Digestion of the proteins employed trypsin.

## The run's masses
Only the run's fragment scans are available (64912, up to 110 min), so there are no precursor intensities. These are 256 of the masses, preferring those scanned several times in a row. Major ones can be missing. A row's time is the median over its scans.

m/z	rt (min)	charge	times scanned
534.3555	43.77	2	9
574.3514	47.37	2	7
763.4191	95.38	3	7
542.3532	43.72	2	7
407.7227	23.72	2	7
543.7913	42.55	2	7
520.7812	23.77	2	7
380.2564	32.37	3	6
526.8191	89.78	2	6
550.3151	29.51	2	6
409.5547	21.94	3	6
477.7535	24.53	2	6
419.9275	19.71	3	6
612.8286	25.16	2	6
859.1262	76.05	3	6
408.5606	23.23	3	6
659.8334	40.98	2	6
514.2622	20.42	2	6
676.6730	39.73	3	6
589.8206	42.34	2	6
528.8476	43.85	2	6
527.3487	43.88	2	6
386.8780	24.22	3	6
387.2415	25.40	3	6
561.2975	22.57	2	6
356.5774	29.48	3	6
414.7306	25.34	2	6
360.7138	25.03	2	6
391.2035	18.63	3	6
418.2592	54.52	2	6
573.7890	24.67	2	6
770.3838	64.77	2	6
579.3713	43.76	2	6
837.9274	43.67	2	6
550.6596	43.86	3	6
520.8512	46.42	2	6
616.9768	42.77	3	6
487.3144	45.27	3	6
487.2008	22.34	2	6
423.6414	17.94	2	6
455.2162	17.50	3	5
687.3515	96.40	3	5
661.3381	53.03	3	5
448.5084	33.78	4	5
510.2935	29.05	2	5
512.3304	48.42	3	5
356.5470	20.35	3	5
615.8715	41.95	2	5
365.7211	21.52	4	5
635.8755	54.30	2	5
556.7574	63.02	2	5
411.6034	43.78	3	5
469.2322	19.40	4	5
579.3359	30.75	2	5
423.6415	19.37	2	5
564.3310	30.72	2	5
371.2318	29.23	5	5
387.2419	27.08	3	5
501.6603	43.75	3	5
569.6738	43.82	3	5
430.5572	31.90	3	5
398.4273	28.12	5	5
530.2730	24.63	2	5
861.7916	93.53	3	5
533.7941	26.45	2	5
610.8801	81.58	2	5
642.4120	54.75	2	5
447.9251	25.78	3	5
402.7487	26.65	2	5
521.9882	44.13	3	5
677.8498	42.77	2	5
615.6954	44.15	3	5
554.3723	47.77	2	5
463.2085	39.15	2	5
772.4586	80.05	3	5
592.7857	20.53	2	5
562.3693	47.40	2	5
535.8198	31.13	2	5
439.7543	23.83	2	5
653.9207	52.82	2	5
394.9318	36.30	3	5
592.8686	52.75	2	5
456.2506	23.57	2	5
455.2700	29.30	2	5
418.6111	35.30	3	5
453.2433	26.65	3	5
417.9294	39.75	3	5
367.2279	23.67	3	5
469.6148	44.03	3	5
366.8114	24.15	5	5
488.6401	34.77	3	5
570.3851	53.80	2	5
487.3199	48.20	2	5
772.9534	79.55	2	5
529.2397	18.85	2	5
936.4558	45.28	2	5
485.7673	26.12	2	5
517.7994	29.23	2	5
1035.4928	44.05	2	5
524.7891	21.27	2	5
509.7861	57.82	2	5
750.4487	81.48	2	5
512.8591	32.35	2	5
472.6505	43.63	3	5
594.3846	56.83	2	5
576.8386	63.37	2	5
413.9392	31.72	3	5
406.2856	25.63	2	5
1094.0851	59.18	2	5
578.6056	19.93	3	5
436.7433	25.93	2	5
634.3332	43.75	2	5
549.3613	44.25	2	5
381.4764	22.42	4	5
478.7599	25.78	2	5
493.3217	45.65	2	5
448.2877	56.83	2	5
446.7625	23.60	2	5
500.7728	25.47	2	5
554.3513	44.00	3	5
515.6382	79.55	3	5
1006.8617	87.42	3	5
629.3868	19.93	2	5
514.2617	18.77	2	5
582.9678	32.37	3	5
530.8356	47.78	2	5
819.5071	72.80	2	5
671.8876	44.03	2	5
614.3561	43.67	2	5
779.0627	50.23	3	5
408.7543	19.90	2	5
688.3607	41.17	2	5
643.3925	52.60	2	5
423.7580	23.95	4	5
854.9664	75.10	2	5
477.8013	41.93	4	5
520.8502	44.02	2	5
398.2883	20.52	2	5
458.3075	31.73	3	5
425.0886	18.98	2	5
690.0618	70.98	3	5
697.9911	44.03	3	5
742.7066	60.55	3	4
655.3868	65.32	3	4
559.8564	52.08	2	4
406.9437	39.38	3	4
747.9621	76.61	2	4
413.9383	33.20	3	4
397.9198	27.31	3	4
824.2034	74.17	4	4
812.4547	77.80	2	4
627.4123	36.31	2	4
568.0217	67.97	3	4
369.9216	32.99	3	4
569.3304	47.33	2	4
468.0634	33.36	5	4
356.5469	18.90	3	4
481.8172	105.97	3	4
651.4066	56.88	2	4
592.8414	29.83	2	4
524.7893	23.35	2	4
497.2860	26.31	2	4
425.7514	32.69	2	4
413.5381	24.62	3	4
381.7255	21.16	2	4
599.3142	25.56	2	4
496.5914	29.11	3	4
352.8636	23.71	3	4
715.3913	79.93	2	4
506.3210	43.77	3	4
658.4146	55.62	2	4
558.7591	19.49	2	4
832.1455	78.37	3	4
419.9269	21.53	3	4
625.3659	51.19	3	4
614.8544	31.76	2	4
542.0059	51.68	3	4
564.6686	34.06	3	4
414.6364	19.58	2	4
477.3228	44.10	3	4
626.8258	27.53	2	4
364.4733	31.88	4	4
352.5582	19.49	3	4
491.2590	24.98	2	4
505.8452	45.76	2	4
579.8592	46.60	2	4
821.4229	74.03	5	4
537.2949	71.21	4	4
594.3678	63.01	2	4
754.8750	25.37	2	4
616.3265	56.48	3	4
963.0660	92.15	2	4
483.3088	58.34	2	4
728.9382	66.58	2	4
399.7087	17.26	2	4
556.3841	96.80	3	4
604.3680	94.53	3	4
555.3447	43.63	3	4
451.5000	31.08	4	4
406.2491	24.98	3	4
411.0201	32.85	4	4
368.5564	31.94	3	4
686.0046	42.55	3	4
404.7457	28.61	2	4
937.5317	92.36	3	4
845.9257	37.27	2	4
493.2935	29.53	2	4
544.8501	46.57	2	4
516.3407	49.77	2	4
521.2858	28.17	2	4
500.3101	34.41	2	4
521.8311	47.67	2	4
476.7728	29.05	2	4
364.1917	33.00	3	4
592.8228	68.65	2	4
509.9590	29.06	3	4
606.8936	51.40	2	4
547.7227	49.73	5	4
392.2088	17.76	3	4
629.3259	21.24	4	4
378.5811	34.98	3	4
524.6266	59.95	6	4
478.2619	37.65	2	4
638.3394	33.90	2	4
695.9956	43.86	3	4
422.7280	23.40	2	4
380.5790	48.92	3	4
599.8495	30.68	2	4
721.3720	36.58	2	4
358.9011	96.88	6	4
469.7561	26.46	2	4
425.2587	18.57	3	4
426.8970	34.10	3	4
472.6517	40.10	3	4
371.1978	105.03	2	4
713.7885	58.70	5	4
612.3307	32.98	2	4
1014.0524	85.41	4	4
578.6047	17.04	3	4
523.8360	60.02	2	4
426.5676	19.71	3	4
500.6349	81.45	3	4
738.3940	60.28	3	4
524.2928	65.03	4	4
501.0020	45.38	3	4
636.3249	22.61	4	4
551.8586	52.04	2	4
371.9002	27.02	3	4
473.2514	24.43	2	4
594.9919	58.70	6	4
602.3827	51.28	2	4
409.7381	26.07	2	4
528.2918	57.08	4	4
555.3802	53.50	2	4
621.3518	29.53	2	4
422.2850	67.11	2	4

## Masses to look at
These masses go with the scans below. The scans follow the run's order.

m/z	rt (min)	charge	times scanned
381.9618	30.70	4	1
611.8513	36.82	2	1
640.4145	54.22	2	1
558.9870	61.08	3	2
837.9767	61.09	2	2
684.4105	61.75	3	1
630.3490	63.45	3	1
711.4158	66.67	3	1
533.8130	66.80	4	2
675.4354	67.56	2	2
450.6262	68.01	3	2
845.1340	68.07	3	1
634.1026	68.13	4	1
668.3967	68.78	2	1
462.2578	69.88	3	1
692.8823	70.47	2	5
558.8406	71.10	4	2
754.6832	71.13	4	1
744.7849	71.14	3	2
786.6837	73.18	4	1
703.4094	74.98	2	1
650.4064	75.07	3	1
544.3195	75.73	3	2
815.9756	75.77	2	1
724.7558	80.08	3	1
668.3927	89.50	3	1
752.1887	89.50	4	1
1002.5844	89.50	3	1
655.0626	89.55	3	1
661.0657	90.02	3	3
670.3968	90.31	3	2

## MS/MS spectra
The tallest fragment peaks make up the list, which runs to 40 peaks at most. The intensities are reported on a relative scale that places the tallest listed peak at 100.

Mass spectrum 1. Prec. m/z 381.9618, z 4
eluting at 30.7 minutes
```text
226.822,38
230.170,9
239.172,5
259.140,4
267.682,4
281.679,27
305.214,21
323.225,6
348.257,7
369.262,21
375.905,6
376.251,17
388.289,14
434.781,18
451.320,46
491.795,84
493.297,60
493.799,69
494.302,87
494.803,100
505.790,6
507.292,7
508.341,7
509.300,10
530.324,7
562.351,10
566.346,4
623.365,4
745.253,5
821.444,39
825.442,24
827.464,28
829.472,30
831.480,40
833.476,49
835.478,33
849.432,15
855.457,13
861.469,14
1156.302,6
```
Call: none found

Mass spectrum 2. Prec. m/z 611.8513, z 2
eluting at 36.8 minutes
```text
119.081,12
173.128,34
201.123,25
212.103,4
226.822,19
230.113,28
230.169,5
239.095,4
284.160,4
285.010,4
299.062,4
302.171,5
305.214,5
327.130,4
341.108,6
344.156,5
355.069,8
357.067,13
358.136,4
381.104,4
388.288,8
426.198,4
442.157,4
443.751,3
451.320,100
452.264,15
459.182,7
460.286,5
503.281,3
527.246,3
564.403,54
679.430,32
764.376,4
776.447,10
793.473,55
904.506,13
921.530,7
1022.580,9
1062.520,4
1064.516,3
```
Call: TVTQNDLK[TMTpro], 0.99
Explained peaks: a2 173.13 | b2 201.12 | internal TQ-18 212.10 | internal TQ 230.11 | b3-18 284.16 | b3 302.17 | cleaved tag 305.21 | internal TQN 344.16 | internal QND 358.14 | y1 451.32 | y5-18^2+ 452.26 | internal TQND 459.18 | y6-17^2+ 503.28 | b5-17 527.25 | y2 564.40 | y3 679.43 | y4-17 776.45 | y4 793.47 | y5-17 904.51 | y5 921.53 | y6 1022.58

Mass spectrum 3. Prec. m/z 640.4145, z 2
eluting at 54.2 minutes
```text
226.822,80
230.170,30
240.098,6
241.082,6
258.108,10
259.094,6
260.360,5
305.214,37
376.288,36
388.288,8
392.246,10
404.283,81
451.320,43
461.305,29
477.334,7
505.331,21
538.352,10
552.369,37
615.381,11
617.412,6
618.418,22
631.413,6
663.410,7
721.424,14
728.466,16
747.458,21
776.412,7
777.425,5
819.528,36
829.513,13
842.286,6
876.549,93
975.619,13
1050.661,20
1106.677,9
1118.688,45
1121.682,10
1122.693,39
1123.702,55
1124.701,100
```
Call: [TMTpro]-VGPGLTK[TMTpro], 0.99
Explained peaks: cleaved tag 305.21 | a1 376.29 | b1 404.28 | y1 451.32 | b2 461.31 | y2 552.37 | b4 615.38 | precursor-18^2+ 631.41 | b5 728.47 | y5 819.53 | b6 829.51 | y6 876.55

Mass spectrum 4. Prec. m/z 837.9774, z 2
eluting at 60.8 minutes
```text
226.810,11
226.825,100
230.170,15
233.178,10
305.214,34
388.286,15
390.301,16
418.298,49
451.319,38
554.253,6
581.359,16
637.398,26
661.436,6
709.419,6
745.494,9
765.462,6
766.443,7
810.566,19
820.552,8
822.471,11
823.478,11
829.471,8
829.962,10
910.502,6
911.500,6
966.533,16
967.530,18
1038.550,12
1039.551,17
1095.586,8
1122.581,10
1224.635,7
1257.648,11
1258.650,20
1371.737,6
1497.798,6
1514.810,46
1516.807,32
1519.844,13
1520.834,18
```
Call: [TMTpro]-IYQGSGQWK[TMTpro], 0.99
Explained peaks: cleaved tag 305.21 | a1 390.30 | b1 418.30 | y1 451.32 | b2 581.36 | y2 637.40 | b3 709.42 | y3 765.46 | b4 766.44 | y4 822.47 | y4 M+1 823.48 | precursor-17^2+ 829.47 | b6 910.50 | b6 M+1 911.50 | y6 966.53 | y6 M+1 967.53 | b7 1038.55 | b8 1224.64 | y8 1257.65

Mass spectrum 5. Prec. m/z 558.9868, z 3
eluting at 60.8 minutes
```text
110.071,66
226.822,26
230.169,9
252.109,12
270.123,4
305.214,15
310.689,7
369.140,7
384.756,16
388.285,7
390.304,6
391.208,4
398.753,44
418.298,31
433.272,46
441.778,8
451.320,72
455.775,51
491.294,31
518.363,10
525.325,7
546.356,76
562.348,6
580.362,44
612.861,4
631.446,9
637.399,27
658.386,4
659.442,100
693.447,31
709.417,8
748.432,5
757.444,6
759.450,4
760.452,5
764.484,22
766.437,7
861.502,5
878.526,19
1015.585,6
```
The same neutral mass as scan 4, in a different charge state and at about the same time. The peaks in common include that scan's b1, b3, b4, y1 and y2.
Call: [TMTpro]-IYQGSGQWK[TMTpro], 0.95; or [TMTpro]-IQYGSGQWK[TMTpro], 0.05
These differ by one swap of neighbours.
Explained peaks (first sequence): cleaved tag 305.21 | y2-17^2+ 310.69 | a1 390.30 | b1 418.30 | y1 451.32 | y2 637.40 | b3 709.42 | b4-18 748.43 | b4 766.44

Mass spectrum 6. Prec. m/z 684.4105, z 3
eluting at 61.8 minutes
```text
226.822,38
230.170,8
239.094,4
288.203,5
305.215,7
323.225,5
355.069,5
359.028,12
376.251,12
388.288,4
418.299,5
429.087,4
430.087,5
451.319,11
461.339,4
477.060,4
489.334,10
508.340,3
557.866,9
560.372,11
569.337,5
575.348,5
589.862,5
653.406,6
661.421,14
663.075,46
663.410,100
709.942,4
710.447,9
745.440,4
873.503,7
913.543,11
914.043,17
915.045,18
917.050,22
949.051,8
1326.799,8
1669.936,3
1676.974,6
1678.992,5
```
Call: [TMTpro]-AIATPDK[TMTpro]LPM[Oxidation]TIR, 0.99
Explained peaks: y2 288.20 | cleaved tag 305.22 | b1 376.25 | a2 461.34 | b2 489.33 | y7-64^2+ 557.87 | b3 560.37 | y5-64 569.34 | y7^2+ 589.86 | b7^2+ 653.41 | b4 661.42 | precursor-64^3+ 663.08 | precursor-64^3+ M+1 663.41 | b8^2+ 709.94 | b6 873.50 | y9-64 1326.80

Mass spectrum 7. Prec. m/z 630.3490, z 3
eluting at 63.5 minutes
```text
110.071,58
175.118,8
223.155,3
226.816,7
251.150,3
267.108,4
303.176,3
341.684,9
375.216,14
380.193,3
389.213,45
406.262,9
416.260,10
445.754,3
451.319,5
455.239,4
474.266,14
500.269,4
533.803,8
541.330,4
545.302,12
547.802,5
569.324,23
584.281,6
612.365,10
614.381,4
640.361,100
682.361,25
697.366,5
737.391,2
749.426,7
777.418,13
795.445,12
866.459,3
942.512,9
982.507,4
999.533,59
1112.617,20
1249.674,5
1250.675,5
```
Call: [TMTpro]-TYAHIGFLHELQR, 0.99
Explained peaks: H immonium 110.07 | y1 175.12 | internal HI-28 223.16 | internal HI 251.15 | internal HE 267.11 | y2 303.18 | y5^2+ 341.68 | internal LHE 380.19 | b4^2+ 389.21 | b1 406.26 | y3 416.26 | b5^2+ 445.75 | internal HIGF 455.24 | b6^2+ 474.27 | y8^2+ 500.27 | a2 541.33 | y4 545.30 | b7^2+ 547.80 | b2 569.32 | a3 612.37 | b3 640.36 | y5 682.36 | b10^2+ 737.39 | a4 749.43 | b4 777.42 | y6 795.45 | y7 942.51 | y8-17 982.51 | y8 999.53 | y9 1112.62 | y10 1249.67 | y10 M+1 1250.68

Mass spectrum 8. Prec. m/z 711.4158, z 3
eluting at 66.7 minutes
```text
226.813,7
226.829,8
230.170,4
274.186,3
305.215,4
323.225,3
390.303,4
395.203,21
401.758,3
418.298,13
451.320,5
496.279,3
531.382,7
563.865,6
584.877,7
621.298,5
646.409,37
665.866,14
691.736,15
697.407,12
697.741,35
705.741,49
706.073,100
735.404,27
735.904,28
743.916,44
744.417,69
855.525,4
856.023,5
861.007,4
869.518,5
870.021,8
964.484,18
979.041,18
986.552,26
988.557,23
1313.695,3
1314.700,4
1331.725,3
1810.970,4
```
Call: [TMTpro]-LIDRPIRPVFPEGYR, 0.99
Explained peaks: cleaved tag 305.22 | a1 390.30 | y3 395.20 | b4^2+ 401.76 | b1 418.30 | y12^3+ 496.28 | b2 531.38 | b7^2+ 584.88 | y5 621.30 | b3 646.41 | y11^2+ 665.87 | precursor-17^3+ 705.74 | precursor-17^3+ M+1 706.07 | y12-17^2+ 735.40 | y12-17^2+ M+1 735.90 | y12^2+ 743.92 | y12^2+ M+1 744.42 | b12-17^2+ 861.01 | b12^2+ 869.52 | b12^2+ M+1 870.02 | y8 964.48 | y11-17 1313.70 | y11-17 M+1 1314.70

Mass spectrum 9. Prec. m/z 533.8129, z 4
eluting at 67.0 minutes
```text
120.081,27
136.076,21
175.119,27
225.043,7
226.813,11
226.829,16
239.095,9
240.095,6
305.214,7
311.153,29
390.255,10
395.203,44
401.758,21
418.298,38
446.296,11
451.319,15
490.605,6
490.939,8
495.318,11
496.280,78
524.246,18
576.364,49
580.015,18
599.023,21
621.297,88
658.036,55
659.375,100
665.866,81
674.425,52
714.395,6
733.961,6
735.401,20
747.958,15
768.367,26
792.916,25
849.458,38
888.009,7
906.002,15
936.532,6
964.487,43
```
The same neutral mass as scan 8, in a different charge state and at about the same time. Recurring here: that scan's b1, b4^2+, y3, y5, y8, y11^2+ and y12^3+.
Call: [TMTpro]-LIDRPIRPVFPEGYR, 0.99
Explained peaks: F immonium 120.08 | Y immonium 136.08 | y1 175.12 | cleaved tag 305.21 | y5^2+ 311.15 | b7^3+ 390.26 | y3 395.20 | b4^2+ 401.76 | b1 418.30 | y12^3+ 496.28 | y4 524.25 | b7-17^2+ 576.36 | b12^3+ 580.02 | b13^3+ 599.02 | y5 621.30 | y11^2+ 665.87 | b9-17^2+ 674.43 | y12-17^2+ 735.40 | b10-17^2+ 747.96 | y6 768.37 | y13-17^2+ 792.92 | y14-17^2+ 849.46 | y8 964.49

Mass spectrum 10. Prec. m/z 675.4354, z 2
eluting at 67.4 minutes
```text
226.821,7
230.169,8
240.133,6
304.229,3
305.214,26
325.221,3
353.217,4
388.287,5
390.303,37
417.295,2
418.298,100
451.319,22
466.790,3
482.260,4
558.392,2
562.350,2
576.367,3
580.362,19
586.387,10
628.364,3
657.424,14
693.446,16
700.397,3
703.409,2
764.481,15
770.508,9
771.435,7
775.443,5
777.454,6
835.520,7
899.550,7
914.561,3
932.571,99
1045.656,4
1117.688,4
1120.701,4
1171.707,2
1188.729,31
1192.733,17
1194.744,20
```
Call: [TMTpro]-LPAALEK[TMTpro], 0.95
Explained peaks: internal PAA 240.13 | cleaved tag 305.21 | internal PAAL 353.22 | a1 390.30 | b1 418.30 | y1 451.32 | y6^2+ 466.79 | internal PAALE 482.26 | a3 558.39 | y2-18 562.35 | y2 580.36 | b3 586.39 | b4 657.42 | y3 693.45 | y4 764.48 | b5 770.51 | y5 835.52 | b6 899.55 | y6-18 914.56 | y6 932.57

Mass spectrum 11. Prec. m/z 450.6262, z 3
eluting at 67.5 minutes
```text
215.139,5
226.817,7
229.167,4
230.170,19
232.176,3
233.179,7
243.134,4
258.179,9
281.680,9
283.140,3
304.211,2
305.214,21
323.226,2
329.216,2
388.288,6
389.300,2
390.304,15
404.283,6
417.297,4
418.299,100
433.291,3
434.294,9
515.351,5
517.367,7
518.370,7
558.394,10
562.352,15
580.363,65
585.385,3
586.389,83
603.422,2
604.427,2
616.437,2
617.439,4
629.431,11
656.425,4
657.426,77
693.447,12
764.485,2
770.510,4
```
Same neutral mass as scan 10, at another charge and at about the same time. The peaks in common include scan 10's b1, b3, b4, b5, y2, y3 and y4.
Call: [TMTpro]-LPAALEK[TMTpro], 0.95
Explained peaks: internal LE-28 215.14 | internal LE 243.13 | y2-18^2+ 281.68 | cleaved tag 305.21 | a1 390.30 | b1 418.30 | y1-17 434.29 | b2 515.35 | a3 558.39 | y2-18 562.35 | y2 580.36 | b3 586.39 | a4 629.43 | b4 657.43 | y3 693.45 | y4 764.49 | b5 770.51

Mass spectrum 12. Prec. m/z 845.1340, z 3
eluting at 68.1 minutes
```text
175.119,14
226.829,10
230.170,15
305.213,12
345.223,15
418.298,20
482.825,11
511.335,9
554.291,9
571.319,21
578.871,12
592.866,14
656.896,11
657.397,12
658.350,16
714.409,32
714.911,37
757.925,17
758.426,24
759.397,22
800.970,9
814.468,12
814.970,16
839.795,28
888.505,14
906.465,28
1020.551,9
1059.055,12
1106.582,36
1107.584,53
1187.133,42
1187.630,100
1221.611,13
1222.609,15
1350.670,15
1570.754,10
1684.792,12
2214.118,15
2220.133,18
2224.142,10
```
Call: [TMTpro]-LK[TMTpro]NGYQDSLFTSPEVAR, 0.99
Explained peaks: y1 175.12 | cleaved tag 305.21 | y3 345.22 | b1 418.30 | b3^2+ 482.83 | b4^2+ 511.34 | y5-17 554.29 | y5 571.32 | b5^2+ 592.87 | b6^2+ 656.90 | b6^2+ M+1 657.40 | y6 658.35 | b7^2+ 714.41 | b7^2+ M+1 714.91 | b8^2+ 757.93 | b8^2+ M+1 758.43 | y7 759.40 | b9^2+ 814.47 | b9^2+ M+1 814.97 | y8 906.47 | y10 1106.58 | y11 1221.61 | y11 M+1 1222.61

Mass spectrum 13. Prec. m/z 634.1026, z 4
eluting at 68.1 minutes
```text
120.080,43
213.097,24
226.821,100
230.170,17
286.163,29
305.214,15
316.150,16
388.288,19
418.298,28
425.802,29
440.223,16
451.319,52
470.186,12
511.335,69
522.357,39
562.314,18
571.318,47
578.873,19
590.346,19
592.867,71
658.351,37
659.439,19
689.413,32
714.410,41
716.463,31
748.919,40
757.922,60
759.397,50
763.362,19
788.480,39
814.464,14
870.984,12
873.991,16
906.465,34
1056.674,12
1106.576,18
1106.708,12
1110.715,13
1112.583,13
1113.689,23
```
The same neutral mass as scan 12, at another charge and at about the same time. The peaks in common include that scan's b7^2+, b8^2+, b9^2+, y5, y6, y7, y8 and y10.
Call: [TMTpro]-LK[TMTpro]NGYQDSLFTSPEVAR, 0.99
Explained peaks: F immonium 120.08 | y5^2+ 286.16 | cleaved tag 305.21 | internal DSL 316.15 | b1 418.30 | b2^2+ 425.80 | b4^2+ 511.34 | y5 571.32 | b5^2+ 592.87 | y6 658.35 | b7^2+ 714.41 | b8-18^2+ 748.92 | b8^2+ 757.92 | y7 759.40 | b9^2+ 814.46 | y8 906.47 | y10 1106.58

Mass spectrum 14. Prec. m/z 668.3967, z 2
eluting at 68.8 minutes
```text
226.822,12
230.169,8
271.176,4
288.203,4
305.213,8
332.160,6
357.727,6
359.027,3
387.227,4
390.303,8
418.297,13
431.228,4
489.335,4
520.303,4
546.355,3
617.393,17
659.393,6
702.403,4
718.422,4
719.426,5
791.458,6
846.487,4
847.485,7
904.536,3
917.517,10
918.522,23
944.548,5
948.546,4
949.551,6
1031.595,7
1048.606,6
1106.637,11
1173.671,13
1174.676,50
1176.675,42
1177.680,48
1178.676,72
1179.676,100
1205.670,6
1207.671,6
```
Call: [TMTpro]-SGALSALGSLR, 0.90
Explained peaks: y2-17 271.18 | y2 288.20 | cleaved tag 305.21 | b3 520.30 | precursor-18^2+ 659.39 | b5-18 702.40 | b6 791.46 | b7 904.54 | y10 944.55 | b9 1048.61
Apparently also in the isolation window: [TMTpro]-IAGAPYAVLR (2+, m/z 667.91): b2 489.34 | b3 546.36 | b4 617.39 | y6 718.42 | y8 846.49 | y9 917.52 | b7 948.55

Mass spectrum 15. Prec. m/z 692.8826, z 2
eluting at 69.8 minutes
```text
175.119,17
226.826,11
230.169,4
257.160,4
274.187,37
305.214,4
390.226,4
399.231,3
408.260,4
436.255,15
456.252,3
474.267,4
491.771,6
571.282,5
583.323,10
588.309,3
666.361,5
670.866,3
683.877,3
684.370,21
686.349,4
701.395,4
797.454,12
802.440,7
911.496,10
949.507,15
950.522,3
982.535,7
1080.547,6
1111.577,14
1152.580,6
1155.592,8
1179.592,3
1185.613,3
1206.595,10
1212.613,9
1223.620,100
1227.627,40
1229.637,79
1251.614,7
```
Call: [TMTpro]-MFTINAEVR, 0.99
Explained peaks: y1 175.12 | y2-17 257.16 | y2 274.19 | cleaved tag 305.21 | a1 408.26 | b1 436.26 | y4-18 456.25 | y4 474.27 | y5-17 571.28 | b2 583.32 | y5 588.31 | b3-18 666.36 | precursor-18^2+ 683.88 | b3 684.37 | y6 701.40 | b4 797.45 | y7 802.44 | b5 911.50 | y8 949.51 | b6 982.54 | b7 1111.58

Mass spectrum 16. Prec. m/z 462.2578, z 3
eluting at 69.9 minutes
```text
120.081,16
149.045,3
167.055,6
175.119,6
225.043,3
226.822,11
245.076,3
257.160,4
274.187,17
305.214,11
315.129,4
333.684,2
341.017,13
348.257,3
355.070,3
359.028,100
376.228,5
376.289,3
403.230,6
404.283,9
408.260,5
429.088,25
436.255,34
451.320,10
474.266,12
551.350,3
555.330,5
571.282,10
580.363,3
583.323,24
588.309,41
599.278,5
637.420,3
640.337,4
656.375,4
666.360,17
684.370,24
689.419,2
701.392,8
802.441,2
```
Same neutral mass as scan 15, in a different charge state and at about the same time. The peaks in common include scan 15's b2, b3, y1, y2, y4, y5, y6 and y7.
Call: [TMTpro]-MFTINAEVR, 0.99
Explained peaks: F immonium 120.08 | y1 175.12 | y2-17 257.16 | y2 274.19 | cleaved tag 305.21 | internal NAE 315.13 | y3 403.23 | a1 408.26 | b1 436.26 | y4 474.27 | a2 555.33 | y5-17 571.28 | b2 583.32 | y5 588.31 | a3 656.38 | b3-18 666.36 | b3 684.37 | y6 701.39 | y7 802.44

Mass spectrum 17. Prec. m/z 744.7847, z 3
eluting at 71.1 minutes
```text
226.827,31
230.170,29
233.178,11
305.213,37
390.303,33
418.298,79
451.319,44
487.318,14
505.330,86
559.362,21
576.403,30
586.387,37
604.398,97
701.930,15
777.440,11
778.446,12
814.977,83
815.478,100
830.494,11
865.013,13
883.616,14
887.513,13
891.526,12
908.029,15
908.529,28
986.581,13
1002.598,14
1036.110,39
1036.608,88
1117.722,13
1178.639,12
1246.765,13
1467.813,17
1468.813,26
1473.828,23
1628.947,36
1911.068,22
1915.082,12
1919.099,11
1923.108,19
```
Call: [TMTpro]-ISVPEGVESFK[TMTpro]K[TMTpro], 0.99
Explained peaks: cleaved tag 305.21 | a1 390.30 | b1 418.30 | y1 451.32 | b2-18 487.32 | b2 505.33 | y4^2+ 559.36 | a3 576.40 | b3-18 586.39 | b3 604.40 | y7^2+ 701.93 | y9^2+ 814.98 | y9^2+ M+1 815.48 | b5 830.49 | y2 883.62 | b6 887.51 | y11^2+ 908.03 | y11^2+ M+1 908.53 | b7 986.58 | y4 1117.72 | y5 1246.77 | y9 1628.95

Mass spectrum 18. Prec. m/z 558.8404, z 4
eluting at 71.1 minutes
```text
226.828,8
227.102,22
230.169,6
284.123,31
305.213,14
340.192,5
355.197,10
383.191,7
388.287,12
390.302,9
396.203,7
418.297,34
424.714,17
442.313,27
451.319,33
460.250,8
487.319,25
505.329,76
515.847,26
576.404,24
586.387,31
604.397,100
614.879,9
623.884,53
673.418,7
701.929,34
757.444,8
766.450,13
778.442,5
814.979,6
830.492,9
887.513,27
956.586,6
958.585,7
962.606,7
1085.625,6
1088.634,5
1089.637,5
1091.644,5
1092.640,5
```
The same neutral mass as scan 17, at another charge and at about the same time. Shared peaks include scan 17's b1, b2, b3, b5, b6, y1, y7^2+ and y9^2+.
Call: [TMTpro]-ISVPEGVESFK[TMTpro]K[TMTpro], 0.99
Explained peaks: internal PE 227.10 | internal PEG 284.12 | cleaved tag 305.21 | internal VPEG 383.19 | a1 390.30 | b1 418.30 | y2^2+ 442.31 | y1 451.32 | b2-18 487.32 | b2 505.33 | y3^2+ 515.85 | a3 576.40 | b3-18 586.39 | b3 604.40 | y5-18^2+ 614.88 | y5^2+ 623.88 | y6^2+ 673.42 | y7^2+ 701.93 | y8-18^2+ 757.44 | y8^2+ 766.45 | y9^2+ 814.98 | b5 830.49 | b6 887.51

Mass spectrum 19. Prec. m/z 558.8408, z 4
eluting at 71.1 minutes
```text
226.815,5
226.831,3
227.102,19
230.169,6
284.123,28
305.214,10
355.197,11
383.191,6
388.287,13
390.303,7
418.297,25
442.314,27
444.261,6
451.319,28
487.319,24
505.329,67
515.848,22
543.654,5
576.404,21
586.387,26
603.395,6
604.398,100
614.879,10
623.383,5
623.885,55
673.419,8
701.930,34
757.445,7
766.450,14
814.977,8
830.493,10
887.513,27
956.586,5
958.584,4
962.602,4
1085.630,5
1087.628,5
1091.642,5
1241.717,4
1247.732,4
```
The same precursor as scan 18 and at about the same time. Shared peaks include that scan's y1, y2^2+, y3^2+, y5^2+, y6^2+, y7^2+, y8^2+ and y9^2+.
Call: [TMTpro]-ISVPEGVESFK[TMTpro]K[TMTpro], 0.99
Explained peaks: internal PE 227.10 | internal PEG 284.12 | cleaved tag 305.21 | internal VPEG 383.19 | a1 390.30 | b1 418.30 | y2^2+ 442.31 | y1 451.32 | b2-18 487.32 | b2 505.33 | y3^2+ 515.85 | y9^3+ 543.65 | a3 576.40 | b3-18 586.39 | b3 604.40 | y5-18^2+ 614.88 | y5^2+ 623.89 | y6^2+ 673.42 | y7^2+ 701.93 | y8-18^2+ 757.45 | y8^2+ 766.45 | y9^2+ 814.98 | b5 830.49 | b6 887.51

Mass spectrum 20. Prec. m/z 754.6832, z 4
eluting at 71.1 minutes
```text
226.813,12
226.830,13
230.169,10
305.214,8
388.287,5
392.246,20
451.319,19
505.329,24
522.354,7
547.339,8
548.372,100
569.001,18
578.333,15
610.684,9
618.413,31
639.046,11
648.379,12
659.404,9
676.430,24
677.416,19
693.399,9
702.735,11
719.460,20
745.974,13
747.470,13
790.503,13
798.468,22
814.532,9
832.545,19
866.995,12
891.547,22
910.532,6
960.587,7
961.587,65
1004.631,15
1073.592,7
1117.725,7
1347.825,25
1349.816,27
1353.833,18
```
Call: [TMTpro]-ELPQYIK[TMTpro]DHPIYYAGPAK[TMTpro], 0.99
Explained peaks: cleaved tag 305.21 | y1 451.32 | y2-17 505.33 | y2 522.35 | b2 547.34 | b9^3+ 578.33 | b10^3+ 610.68 | b11^3+ 648.38 | y4-17 659.40 | y4 676.43 | b12^3+ 702.74 | y5 747.47 | b8^2+ 798.47 | b9^2+ 867.00 | y6 910.53 | y7 1073.59
Apparently also in the isolation window: [TMTpro]-SIITLEPK[TMTpro] (2+, m/z 754.98): y2 548.37 | b3 618.41 | y3 677.42 | b4 719.46 | y4 790.50 | b5 832.55 | y5 891.55 | b6 961.59 | y6 1004.63

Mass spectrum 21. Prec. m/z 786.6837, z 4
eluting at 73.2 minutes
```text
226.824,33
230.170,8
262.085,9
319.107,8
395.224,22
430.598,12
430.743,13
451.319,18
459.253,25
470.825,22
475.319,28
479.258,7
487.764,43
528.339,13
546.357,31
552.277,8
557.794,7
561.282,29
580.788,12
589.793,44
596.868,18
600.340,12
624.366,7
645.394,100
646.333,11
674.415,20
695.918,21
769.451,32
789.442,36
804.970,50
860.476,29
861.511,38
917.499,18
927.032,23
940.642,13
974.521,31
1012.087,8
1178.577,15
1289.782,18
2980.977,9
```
Call: [TMTpro]-GIAQDAGGM[Oxidation]GLMIAFTPHDGK[TMTpro]K[TMTpro], 0.99
Explained peaks: internal GGM[Oxidation] 262.09 | internal GGM[Oxidation]G 319.11 | y6^3+ 430.60 | y1 451.32 | y3^2+ 470.83 | b2 475.32 | y4^2+ 528.34 | b3 546.36 | y5^2+ 596.87 | y6^2+ 645.39 | b4 674.42 | y7^2+ 695.92 | y8^2+ 769.45 | b5 789.44 | y9^2+ 804.97 | b6 860.48 | y10^2+ 861.51 | b7 917.50 | y11^2+ 927.03 | y3 940.64 | b8 974.52 | y13^2+ 1012.09 | b10 1178.58 | y6 1289.78

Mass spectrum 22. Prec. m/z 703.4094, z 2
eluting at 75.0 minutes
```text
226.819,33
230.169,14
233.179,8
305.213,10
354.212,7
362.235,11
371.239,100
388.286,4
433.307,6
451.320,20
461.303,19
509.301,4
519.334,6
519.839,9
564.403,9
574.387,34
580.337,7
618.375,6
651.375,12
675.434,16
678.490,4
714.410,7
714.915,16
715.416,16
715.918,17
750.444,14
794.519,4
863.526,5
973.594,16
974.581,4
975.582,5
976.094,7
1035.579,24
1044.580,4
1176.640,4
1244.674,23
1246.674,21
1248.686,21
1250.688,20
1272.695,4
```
Call: [TMTpro]-GFAAVLGDPVR, 0.99
Explained peaks: cleaved tag 305.21 | y3-17 354.21 | b1 362.24 | y3 371.24 | b2 509.30 | b3 580.34 | b4 651.38 | b5 750.44 | b6 863.53 | b8 1035.58 | y10 1044.58

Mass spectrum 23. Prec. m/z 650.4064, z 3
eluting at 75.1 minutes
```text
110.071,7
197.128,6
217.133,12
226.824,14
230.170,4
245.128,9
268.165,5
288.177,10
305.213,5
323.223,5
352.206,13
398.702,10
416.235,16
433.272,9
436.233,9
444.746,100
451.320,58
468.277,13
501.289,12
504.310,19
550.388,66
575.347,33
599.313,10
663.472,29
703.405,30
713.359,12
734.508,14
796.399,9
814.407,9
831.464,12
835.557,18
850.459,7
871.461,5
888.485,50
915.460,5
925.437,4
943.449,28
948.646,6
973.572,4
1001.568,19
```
Call: [TMTpro]-QAAQQGIITAIVK[TMTpro], 0.99
Explained peaks: cleaved tag 305.21 | b1 433.27 | y1 451.32 | b2 504.31 | y2 550.39 | b3 575.35 | y3 663.47 | b4 703.41 | y4 734.51 | b5 831.46 | y5 835.56 | b6-17 871.46 | b6 888.49 | y6 948.65 | a7 973.57 | b7 1001.57

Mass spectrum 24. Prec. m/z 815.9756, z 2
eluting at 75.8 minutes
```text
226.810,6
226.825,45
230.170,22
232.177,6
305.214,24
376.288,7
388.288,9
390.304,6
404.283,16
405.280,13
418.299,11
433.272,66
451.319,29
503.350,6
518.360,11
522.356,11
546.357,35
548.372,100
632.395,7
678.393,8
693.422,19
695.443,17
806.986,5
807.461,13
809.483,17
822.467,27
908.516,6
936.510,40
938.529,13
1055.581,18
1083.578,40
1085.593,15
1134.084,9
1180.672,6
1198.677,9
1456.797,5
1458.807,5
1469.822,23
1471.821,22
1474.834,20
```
Call: [TMTpro]-QIFENFPK[TMTpro], 0.99
Explained peaks: cleaved tag 305.21 | a1 405.28 | b1 433.27 | y1 451.32 | a2 518.36 | b2 546.36 | y2 548.37 | b3 693.42 | y3 695.44 | precursor-17^2+ 807.46 | y4 809.48 | b4 822.47 | a5 908.52 | b5 936.51 | y5 938.53 | a6 1055.58 | b6 1083.58 | y6 1085.59 | y7-18 1180.67 | y7 1198.68

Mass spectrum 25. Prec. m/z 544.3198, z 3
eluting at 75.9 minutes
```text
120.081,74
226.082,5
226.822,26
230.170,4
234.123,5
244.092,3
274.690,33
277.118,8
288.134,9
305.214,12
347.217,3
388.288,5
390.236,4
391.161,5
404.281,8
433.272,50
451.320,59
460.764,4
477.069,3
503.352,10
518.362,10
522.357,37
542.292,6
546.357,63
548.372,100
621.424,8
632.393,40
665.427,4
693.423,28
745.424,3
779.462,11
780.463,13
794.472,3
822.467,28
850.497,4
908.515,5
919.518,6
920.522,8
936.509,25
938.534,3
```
Same neutral mass as scan 24, at another charge and at about the same time. Recurring here: that scan's b1, b2, b3, b4, b5, y1, y2 and y5.
Call: [TMTpro]-QIFENFPK[TMTpro], 0.99
Explained peaks: F immonium 120.08 | internal EN-18 226.08 | internal EN 244.09 | y2^2+ 274.69 | internal FE 277.12 | cleaved tag 305.21 | internal FEN 391.16 | b1 433.27 | y1 451.32 | y5-18^2+ 460.76 | a2 518.36 | b2 546.36 | y2 548.37 | a3 665.43 | b3 693.42 | a4 794.47 | b4 822.47 | a5 908.52 | y5-18 920.52 | b5 936.51 | y5 938.53
Apparently also in the isolation window: [TMTpro]-VVEFASAVAK[TMTpro] (3+, m/z 543.67): b2 503.35 | y2 522.36 | y3 621.42 | b3 632.39 | b4 779.46 | b5 850.50

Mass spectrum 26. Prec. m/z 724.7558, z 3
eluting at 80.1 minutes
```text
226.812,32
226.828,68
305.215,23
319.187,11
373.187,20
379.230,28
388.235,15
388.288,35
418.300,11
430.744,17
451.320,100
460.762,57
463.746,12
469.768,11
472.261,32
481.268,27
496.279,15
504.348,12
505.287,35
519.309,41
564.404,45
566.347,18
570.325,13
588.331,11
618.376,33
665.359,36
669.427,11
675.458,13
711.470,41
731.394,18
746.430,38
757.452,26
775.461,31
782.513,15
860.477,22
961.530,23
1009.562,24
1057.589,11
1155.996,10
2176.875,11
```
Call: [TMTpro]-VDVQNTLTTNAFLK[TMTpro], 0.99
Explained peaks: cleaved tag 305.22 | y1 451.32 | b2 519.31 | y2 564.40 | b3 618.38 | y3 711.47 | b4 746.43 | y4 782.51 | b5 860.48 | b6 961.53 | b7-17 1057.59

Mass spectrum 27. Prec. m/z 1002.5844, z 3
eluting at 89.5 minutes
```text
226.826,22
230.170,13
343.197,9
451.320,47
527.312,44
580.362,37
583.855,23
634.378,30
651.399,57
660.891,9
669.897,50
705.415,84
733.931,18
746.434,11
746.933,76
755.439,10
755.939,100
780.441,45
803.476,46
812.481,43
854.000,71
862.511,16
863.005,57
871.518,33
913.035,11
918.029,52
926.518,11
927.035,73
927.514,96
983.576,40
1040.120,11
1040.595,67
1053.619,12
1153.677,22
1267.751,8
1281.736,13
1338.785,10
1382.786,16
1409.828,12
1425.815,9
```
Call: [TMTpro]-SK[TMTpro]NDITAATLTQIIFEAEK[TMTpro], 0.99
Explained peaks: internal LTQ 343.20 | y1 451.32 | b4^2+ 527.31 | y2 580.36 | b5^2+ 583.86 | b6^2+ 634.38 | y3 651.40 | b7-18^2+ 660.89 | b7^2+ 669.90 | b8^2+ 705.42 | b9-18^2+ 746.93 | b9^2+ 755.94 | y4 780.44 | b10-18^2+ 803.48 | b10^2+ 812.48 | b11-18^2+ 854.00 | b11^2+ 863.01 | b12-18^2+ 918.03 | b12^2+ 927.04 | y5 927.51 | b13^2+ 983.58 | b14^2+ 1040.12 | y6 1040.60 | b4 1053.62 | y7 1153.68 | b6 1267.75 | y8 1281.74 | b7 1338.79 | y9 1382.79 | b8 1409.83

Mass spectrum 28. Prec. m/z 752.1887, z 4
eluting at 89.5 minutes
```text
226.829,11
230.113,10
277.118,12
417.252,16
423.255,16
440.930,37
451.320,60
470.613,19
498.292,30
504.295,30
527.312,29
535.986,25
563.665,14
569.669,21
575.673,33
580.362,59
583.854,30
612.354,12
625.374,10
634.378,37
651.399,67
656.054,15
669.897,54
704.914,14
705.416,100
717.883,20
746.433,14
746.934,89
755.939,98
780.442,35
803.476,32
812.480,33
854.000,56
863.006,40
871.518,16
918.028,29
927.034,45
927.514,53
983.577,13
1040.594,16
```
Same neutral mass as scan 27, at another charge and at about the same time. Recurring here: that scan's b12^2+, b13^2+, y1, y2, y3, y4, y5 and y6.
Call: [TMTpro]-SK[TMTpro]NDITAATLTQIIFEAEK[TMTpro], 0.99
Explained peaks: internal TQ 230.11 | internal FE 277.12 | y1 451.32 | b4^2+ 527.31 | y2 580.36 | b5^2+ 583.85 | b6-18^2+ 625.37 | b6^2+ 634.38 | y3 651.40 | b7^2+ 669.90 | b8^2+ 705.42 | b9-18^2+ 746.93 | b9^2+ 755.94 | y4 780.44 | b10-18^2+ 803.48 | b10^2+ 812.48 | b11-18^2+ 854.00 | b11^2+ 863.01 | b12-18^2+ 918.03 | b12^2+ 927.03 | y5 927.51 | b13^2+ 983.58 | y6 1040.59

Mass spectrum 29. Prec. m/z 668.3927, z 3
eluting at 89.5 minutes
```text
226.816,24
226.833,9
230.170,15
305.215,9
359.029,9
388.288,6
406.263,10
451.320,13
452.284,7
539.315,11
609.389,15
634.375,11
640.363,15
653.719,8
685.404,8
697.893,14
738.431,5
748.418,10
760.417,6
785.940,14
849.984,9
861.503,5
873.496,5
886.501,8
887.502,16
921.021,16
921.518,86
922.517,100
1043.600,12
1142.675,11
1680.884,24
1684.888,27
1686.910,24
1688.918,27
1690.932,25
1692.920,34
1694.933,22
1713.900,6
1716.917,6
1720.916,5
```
Call: [TMTpro]-TVENIVGLIEGTK[TMTpro] with a sodium ion in place of a proton (+21.982 Da) (unlocalised), 0.90
Explained peaks: cleaved tag 305.22 | b1 406.26 | y1 451.32 | y3 609.39 | b3 634.38 | y10^2+ 685.40 | b4 748.42 | y4 760.42 | b5 861.50 | y5 873.50 | y7 1043.60 | y8 1142.68

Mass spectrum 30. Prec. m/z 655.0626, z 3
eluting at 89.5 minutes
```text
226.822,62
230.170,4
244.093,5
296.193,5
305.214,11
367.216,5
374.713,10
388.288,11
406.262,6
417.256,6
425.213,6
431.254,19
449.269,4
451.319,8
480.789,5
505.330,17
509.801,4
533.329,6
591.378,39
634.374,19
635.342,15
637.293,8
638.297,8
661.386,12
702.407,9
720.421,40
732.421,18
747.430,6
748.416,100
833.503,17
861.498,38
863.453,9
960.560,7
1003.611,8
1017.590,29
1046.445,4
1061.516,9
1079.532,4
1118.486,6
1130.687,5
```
Against scan 29, the neutral mass is about 39.99 Da lighter. The peaks in common include that scan's b1, b3, b4, b5 and y1. Shifted by that mass: that scan's y4 to 720.42, y5 to 833.50, y7 to 1003.61.
Call: [TMTpro]-TVENIVGLIEGT[Dehydrated]K[TMTpro], 0.85
Explained peaks: internal EN 244.09 | y3^2+ 296.19 | cleaved tag 305.21 | b1 406.26 | y5^2+ 417.26 | y1 451.32 | b2 505.33 | y3 591.38 | b3 634.37 | y4-18 702.41 | y4 720.42 | b4 748.42 | y5 833.50 | b5 861.50 | b6 960.56 | y7 1003.61 | b7 1017.59

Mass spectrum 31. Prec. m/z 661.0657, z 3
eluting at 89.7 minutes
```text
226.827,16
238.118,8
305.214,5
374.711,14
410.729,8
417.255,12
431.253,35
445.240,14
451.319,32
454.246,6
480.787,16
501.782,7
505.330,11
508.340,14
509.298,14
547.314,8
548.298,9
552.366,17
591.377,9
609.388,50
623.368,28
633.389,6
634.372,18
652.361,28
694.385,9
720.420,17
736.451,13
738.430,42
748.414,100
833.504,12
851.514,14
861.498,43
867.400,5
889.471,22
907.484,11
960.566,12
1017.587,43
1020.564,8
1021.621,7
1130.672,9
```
Against scan 30, the neutral mass is about 18.01 Da heavier. The peaks in common include scan 30's b2, b3, b4, b5, b6, b7 and y1. Moved by the same mass: that scan's y3 to 609.39, y4 to 738.43, y5 to 851.51, y7 to 1021.62.
Call: [TMTpro]-TVENIVGLIEGTK[TMTpro], 0.99
Explained peaks: cleaved tag 305.21 | y5-18^2+ 417.26 | y1 451.32 | b2 505.33 | y2 552.37 | y3-18 591.38 | y3 609.39 | b3 634.37 | y4-18 720.42 | y4 738.43 | b4 748.41 | y5-18 833.50 | y5 851.51 | b5 861.50 | b6 960.57 | b7 1017.59 | y7 1021.62 | b8 1130.67

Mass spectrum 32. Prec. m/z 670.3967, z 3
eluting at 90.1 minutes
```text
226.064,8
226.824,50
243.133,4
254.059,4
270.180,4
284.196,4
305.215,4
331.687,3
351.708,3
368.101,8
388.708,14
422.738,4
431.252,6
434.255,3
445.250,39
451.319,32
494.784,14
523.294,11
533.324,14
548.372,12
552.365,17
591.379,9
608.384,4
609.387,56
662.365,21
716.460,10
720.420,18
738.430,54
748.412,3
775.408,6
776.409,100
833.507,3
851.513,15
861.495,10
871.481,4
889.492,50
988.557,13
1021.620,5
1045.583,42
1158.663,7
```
Relative to scan 31, this peptide measures about 27.99 Da heavier. The peaks in common include that scan's y1, y2, y3, y4, y5 and y7. Shifted by that mass: scan 31's b2 to 533.32, b3 to 662.37, b4 to 776.41, b5 to 889.49, b6 to 988.56.
Call: [TMTpro]-T[Formyl]VENIVGLIEGTK[TMTpro], 0.90
Explained peaks: internal IE 243.13 | internal IVG 270.18 | internal GLI 284.20 | cleaved tag 305.22 | b1 434.26 | y1 451.32 | b2 533.32 | y2 552.37 | y3-18 591.38 | y9-18^2+ 608.38 | y3 609.39 | b3 662.37 | y4-18 720.42 | y4 738.43 | a4 748.41 | b4 776.41 | y5-18 833.51 | y5 851.51 | a5 861.50 | b5-18 871.48 | b5 889.49 | b6 988.56 | y7 1021.62 | b7 1045.58 | b8 1158.66

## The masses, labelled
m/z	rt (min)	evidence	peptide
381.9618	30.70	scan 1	no label
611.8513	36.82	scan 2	TVTQNDLK[TMTpro]
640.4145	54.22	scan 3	[TMTpro]-VGPGLTK[TMTpro]
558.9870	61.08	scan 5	[TMTpro]-IYQGSGQWK[TMTpro]
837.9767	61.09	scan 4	[TMTpro]-IYQGSGQWK[TMTpro]
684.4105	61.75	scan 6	[TMTpro]-AIATPDK[TMTpro]LPM[Oxidation]TIR
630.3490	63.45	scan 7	[TMTpro]-TYAHIGFLHELQR
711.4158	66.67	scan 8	[TMTpro]-LIDRPIRPVFPEGYR
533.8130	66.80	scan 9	[TMTpro]-LIDRPIRPVFPEGYR
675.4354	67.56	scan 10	[TMTpro]-LPAALEK[TMTpro]
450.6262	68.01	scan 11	[TMTpro]-LPAALEK[TMTpro]
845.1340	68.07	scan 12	[TMTpro]-LK[TMTpro]NGYQDSLFTSPEVAR
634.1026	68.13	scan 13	[TMTpro]-LK[TMTpro]NGYQDSLFTSPEVAR
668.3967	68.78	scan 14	[TMTpro]-SGALSALGSLR
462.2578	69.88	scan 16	[TMTpro]-MFTINAEVR
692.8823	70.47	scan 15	[TMTpro]-MFTINAEVR
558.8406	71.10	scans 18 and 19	[TMTpro]-ISVPEGVESFK[TMTpro]K[TMTpro]
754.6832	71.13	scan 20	[TMTpro]-ELPQYIK[TMTpro]DHPIYYAGPAK[TMTpro]
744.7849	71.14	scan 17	[TMTpro]-ISVPEGVESFK[TMTpro]K[TMTpro]
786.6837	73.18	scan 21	[TMTpro]-GIAQDAGGM[Oxidation]GLMIAFTPHDGK[TMTpro]K[TMTpro]
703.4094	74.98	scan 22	[TMTpro]-GFAAVLGDPVR
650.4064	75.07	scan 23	[TMTpro]-QAAQQGIITAIVK[TMTpro]
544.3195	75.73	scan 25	[TMTpro]-QIFENFPK[TMTpro]
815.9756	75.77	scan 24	[TMTpro]-QIFENFPK[TMTpro]
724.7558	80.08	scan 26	[TMTpro]-VDVQNTLTTNAFLK[TMTpro]
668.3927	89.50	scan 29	[TMTpro]-TVENIVGLIEGTK[TMTpro] + a sodium ion in place of a proton (+21.982 Da) (site open)
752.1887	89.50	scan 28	[TMTpro]-SK[TMTpro]NDITAATLTQIIFEAEK[TMTpro]
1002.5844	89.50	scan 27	[TMTpro]-SK[TMTpro]NDITAATLTQIIFEAEK[TMTpro]
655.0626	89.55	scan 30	[TMTpro]-TVENIVGLIEGT[Dehydrated]K[TMTpro]
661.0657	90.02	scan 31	[TMTpro]-TVENIVGLIEGTK[TMTpro]
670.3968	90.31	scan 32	[TMTpro]-T[Formyl]VENIVGLIEGTK[TMTpro]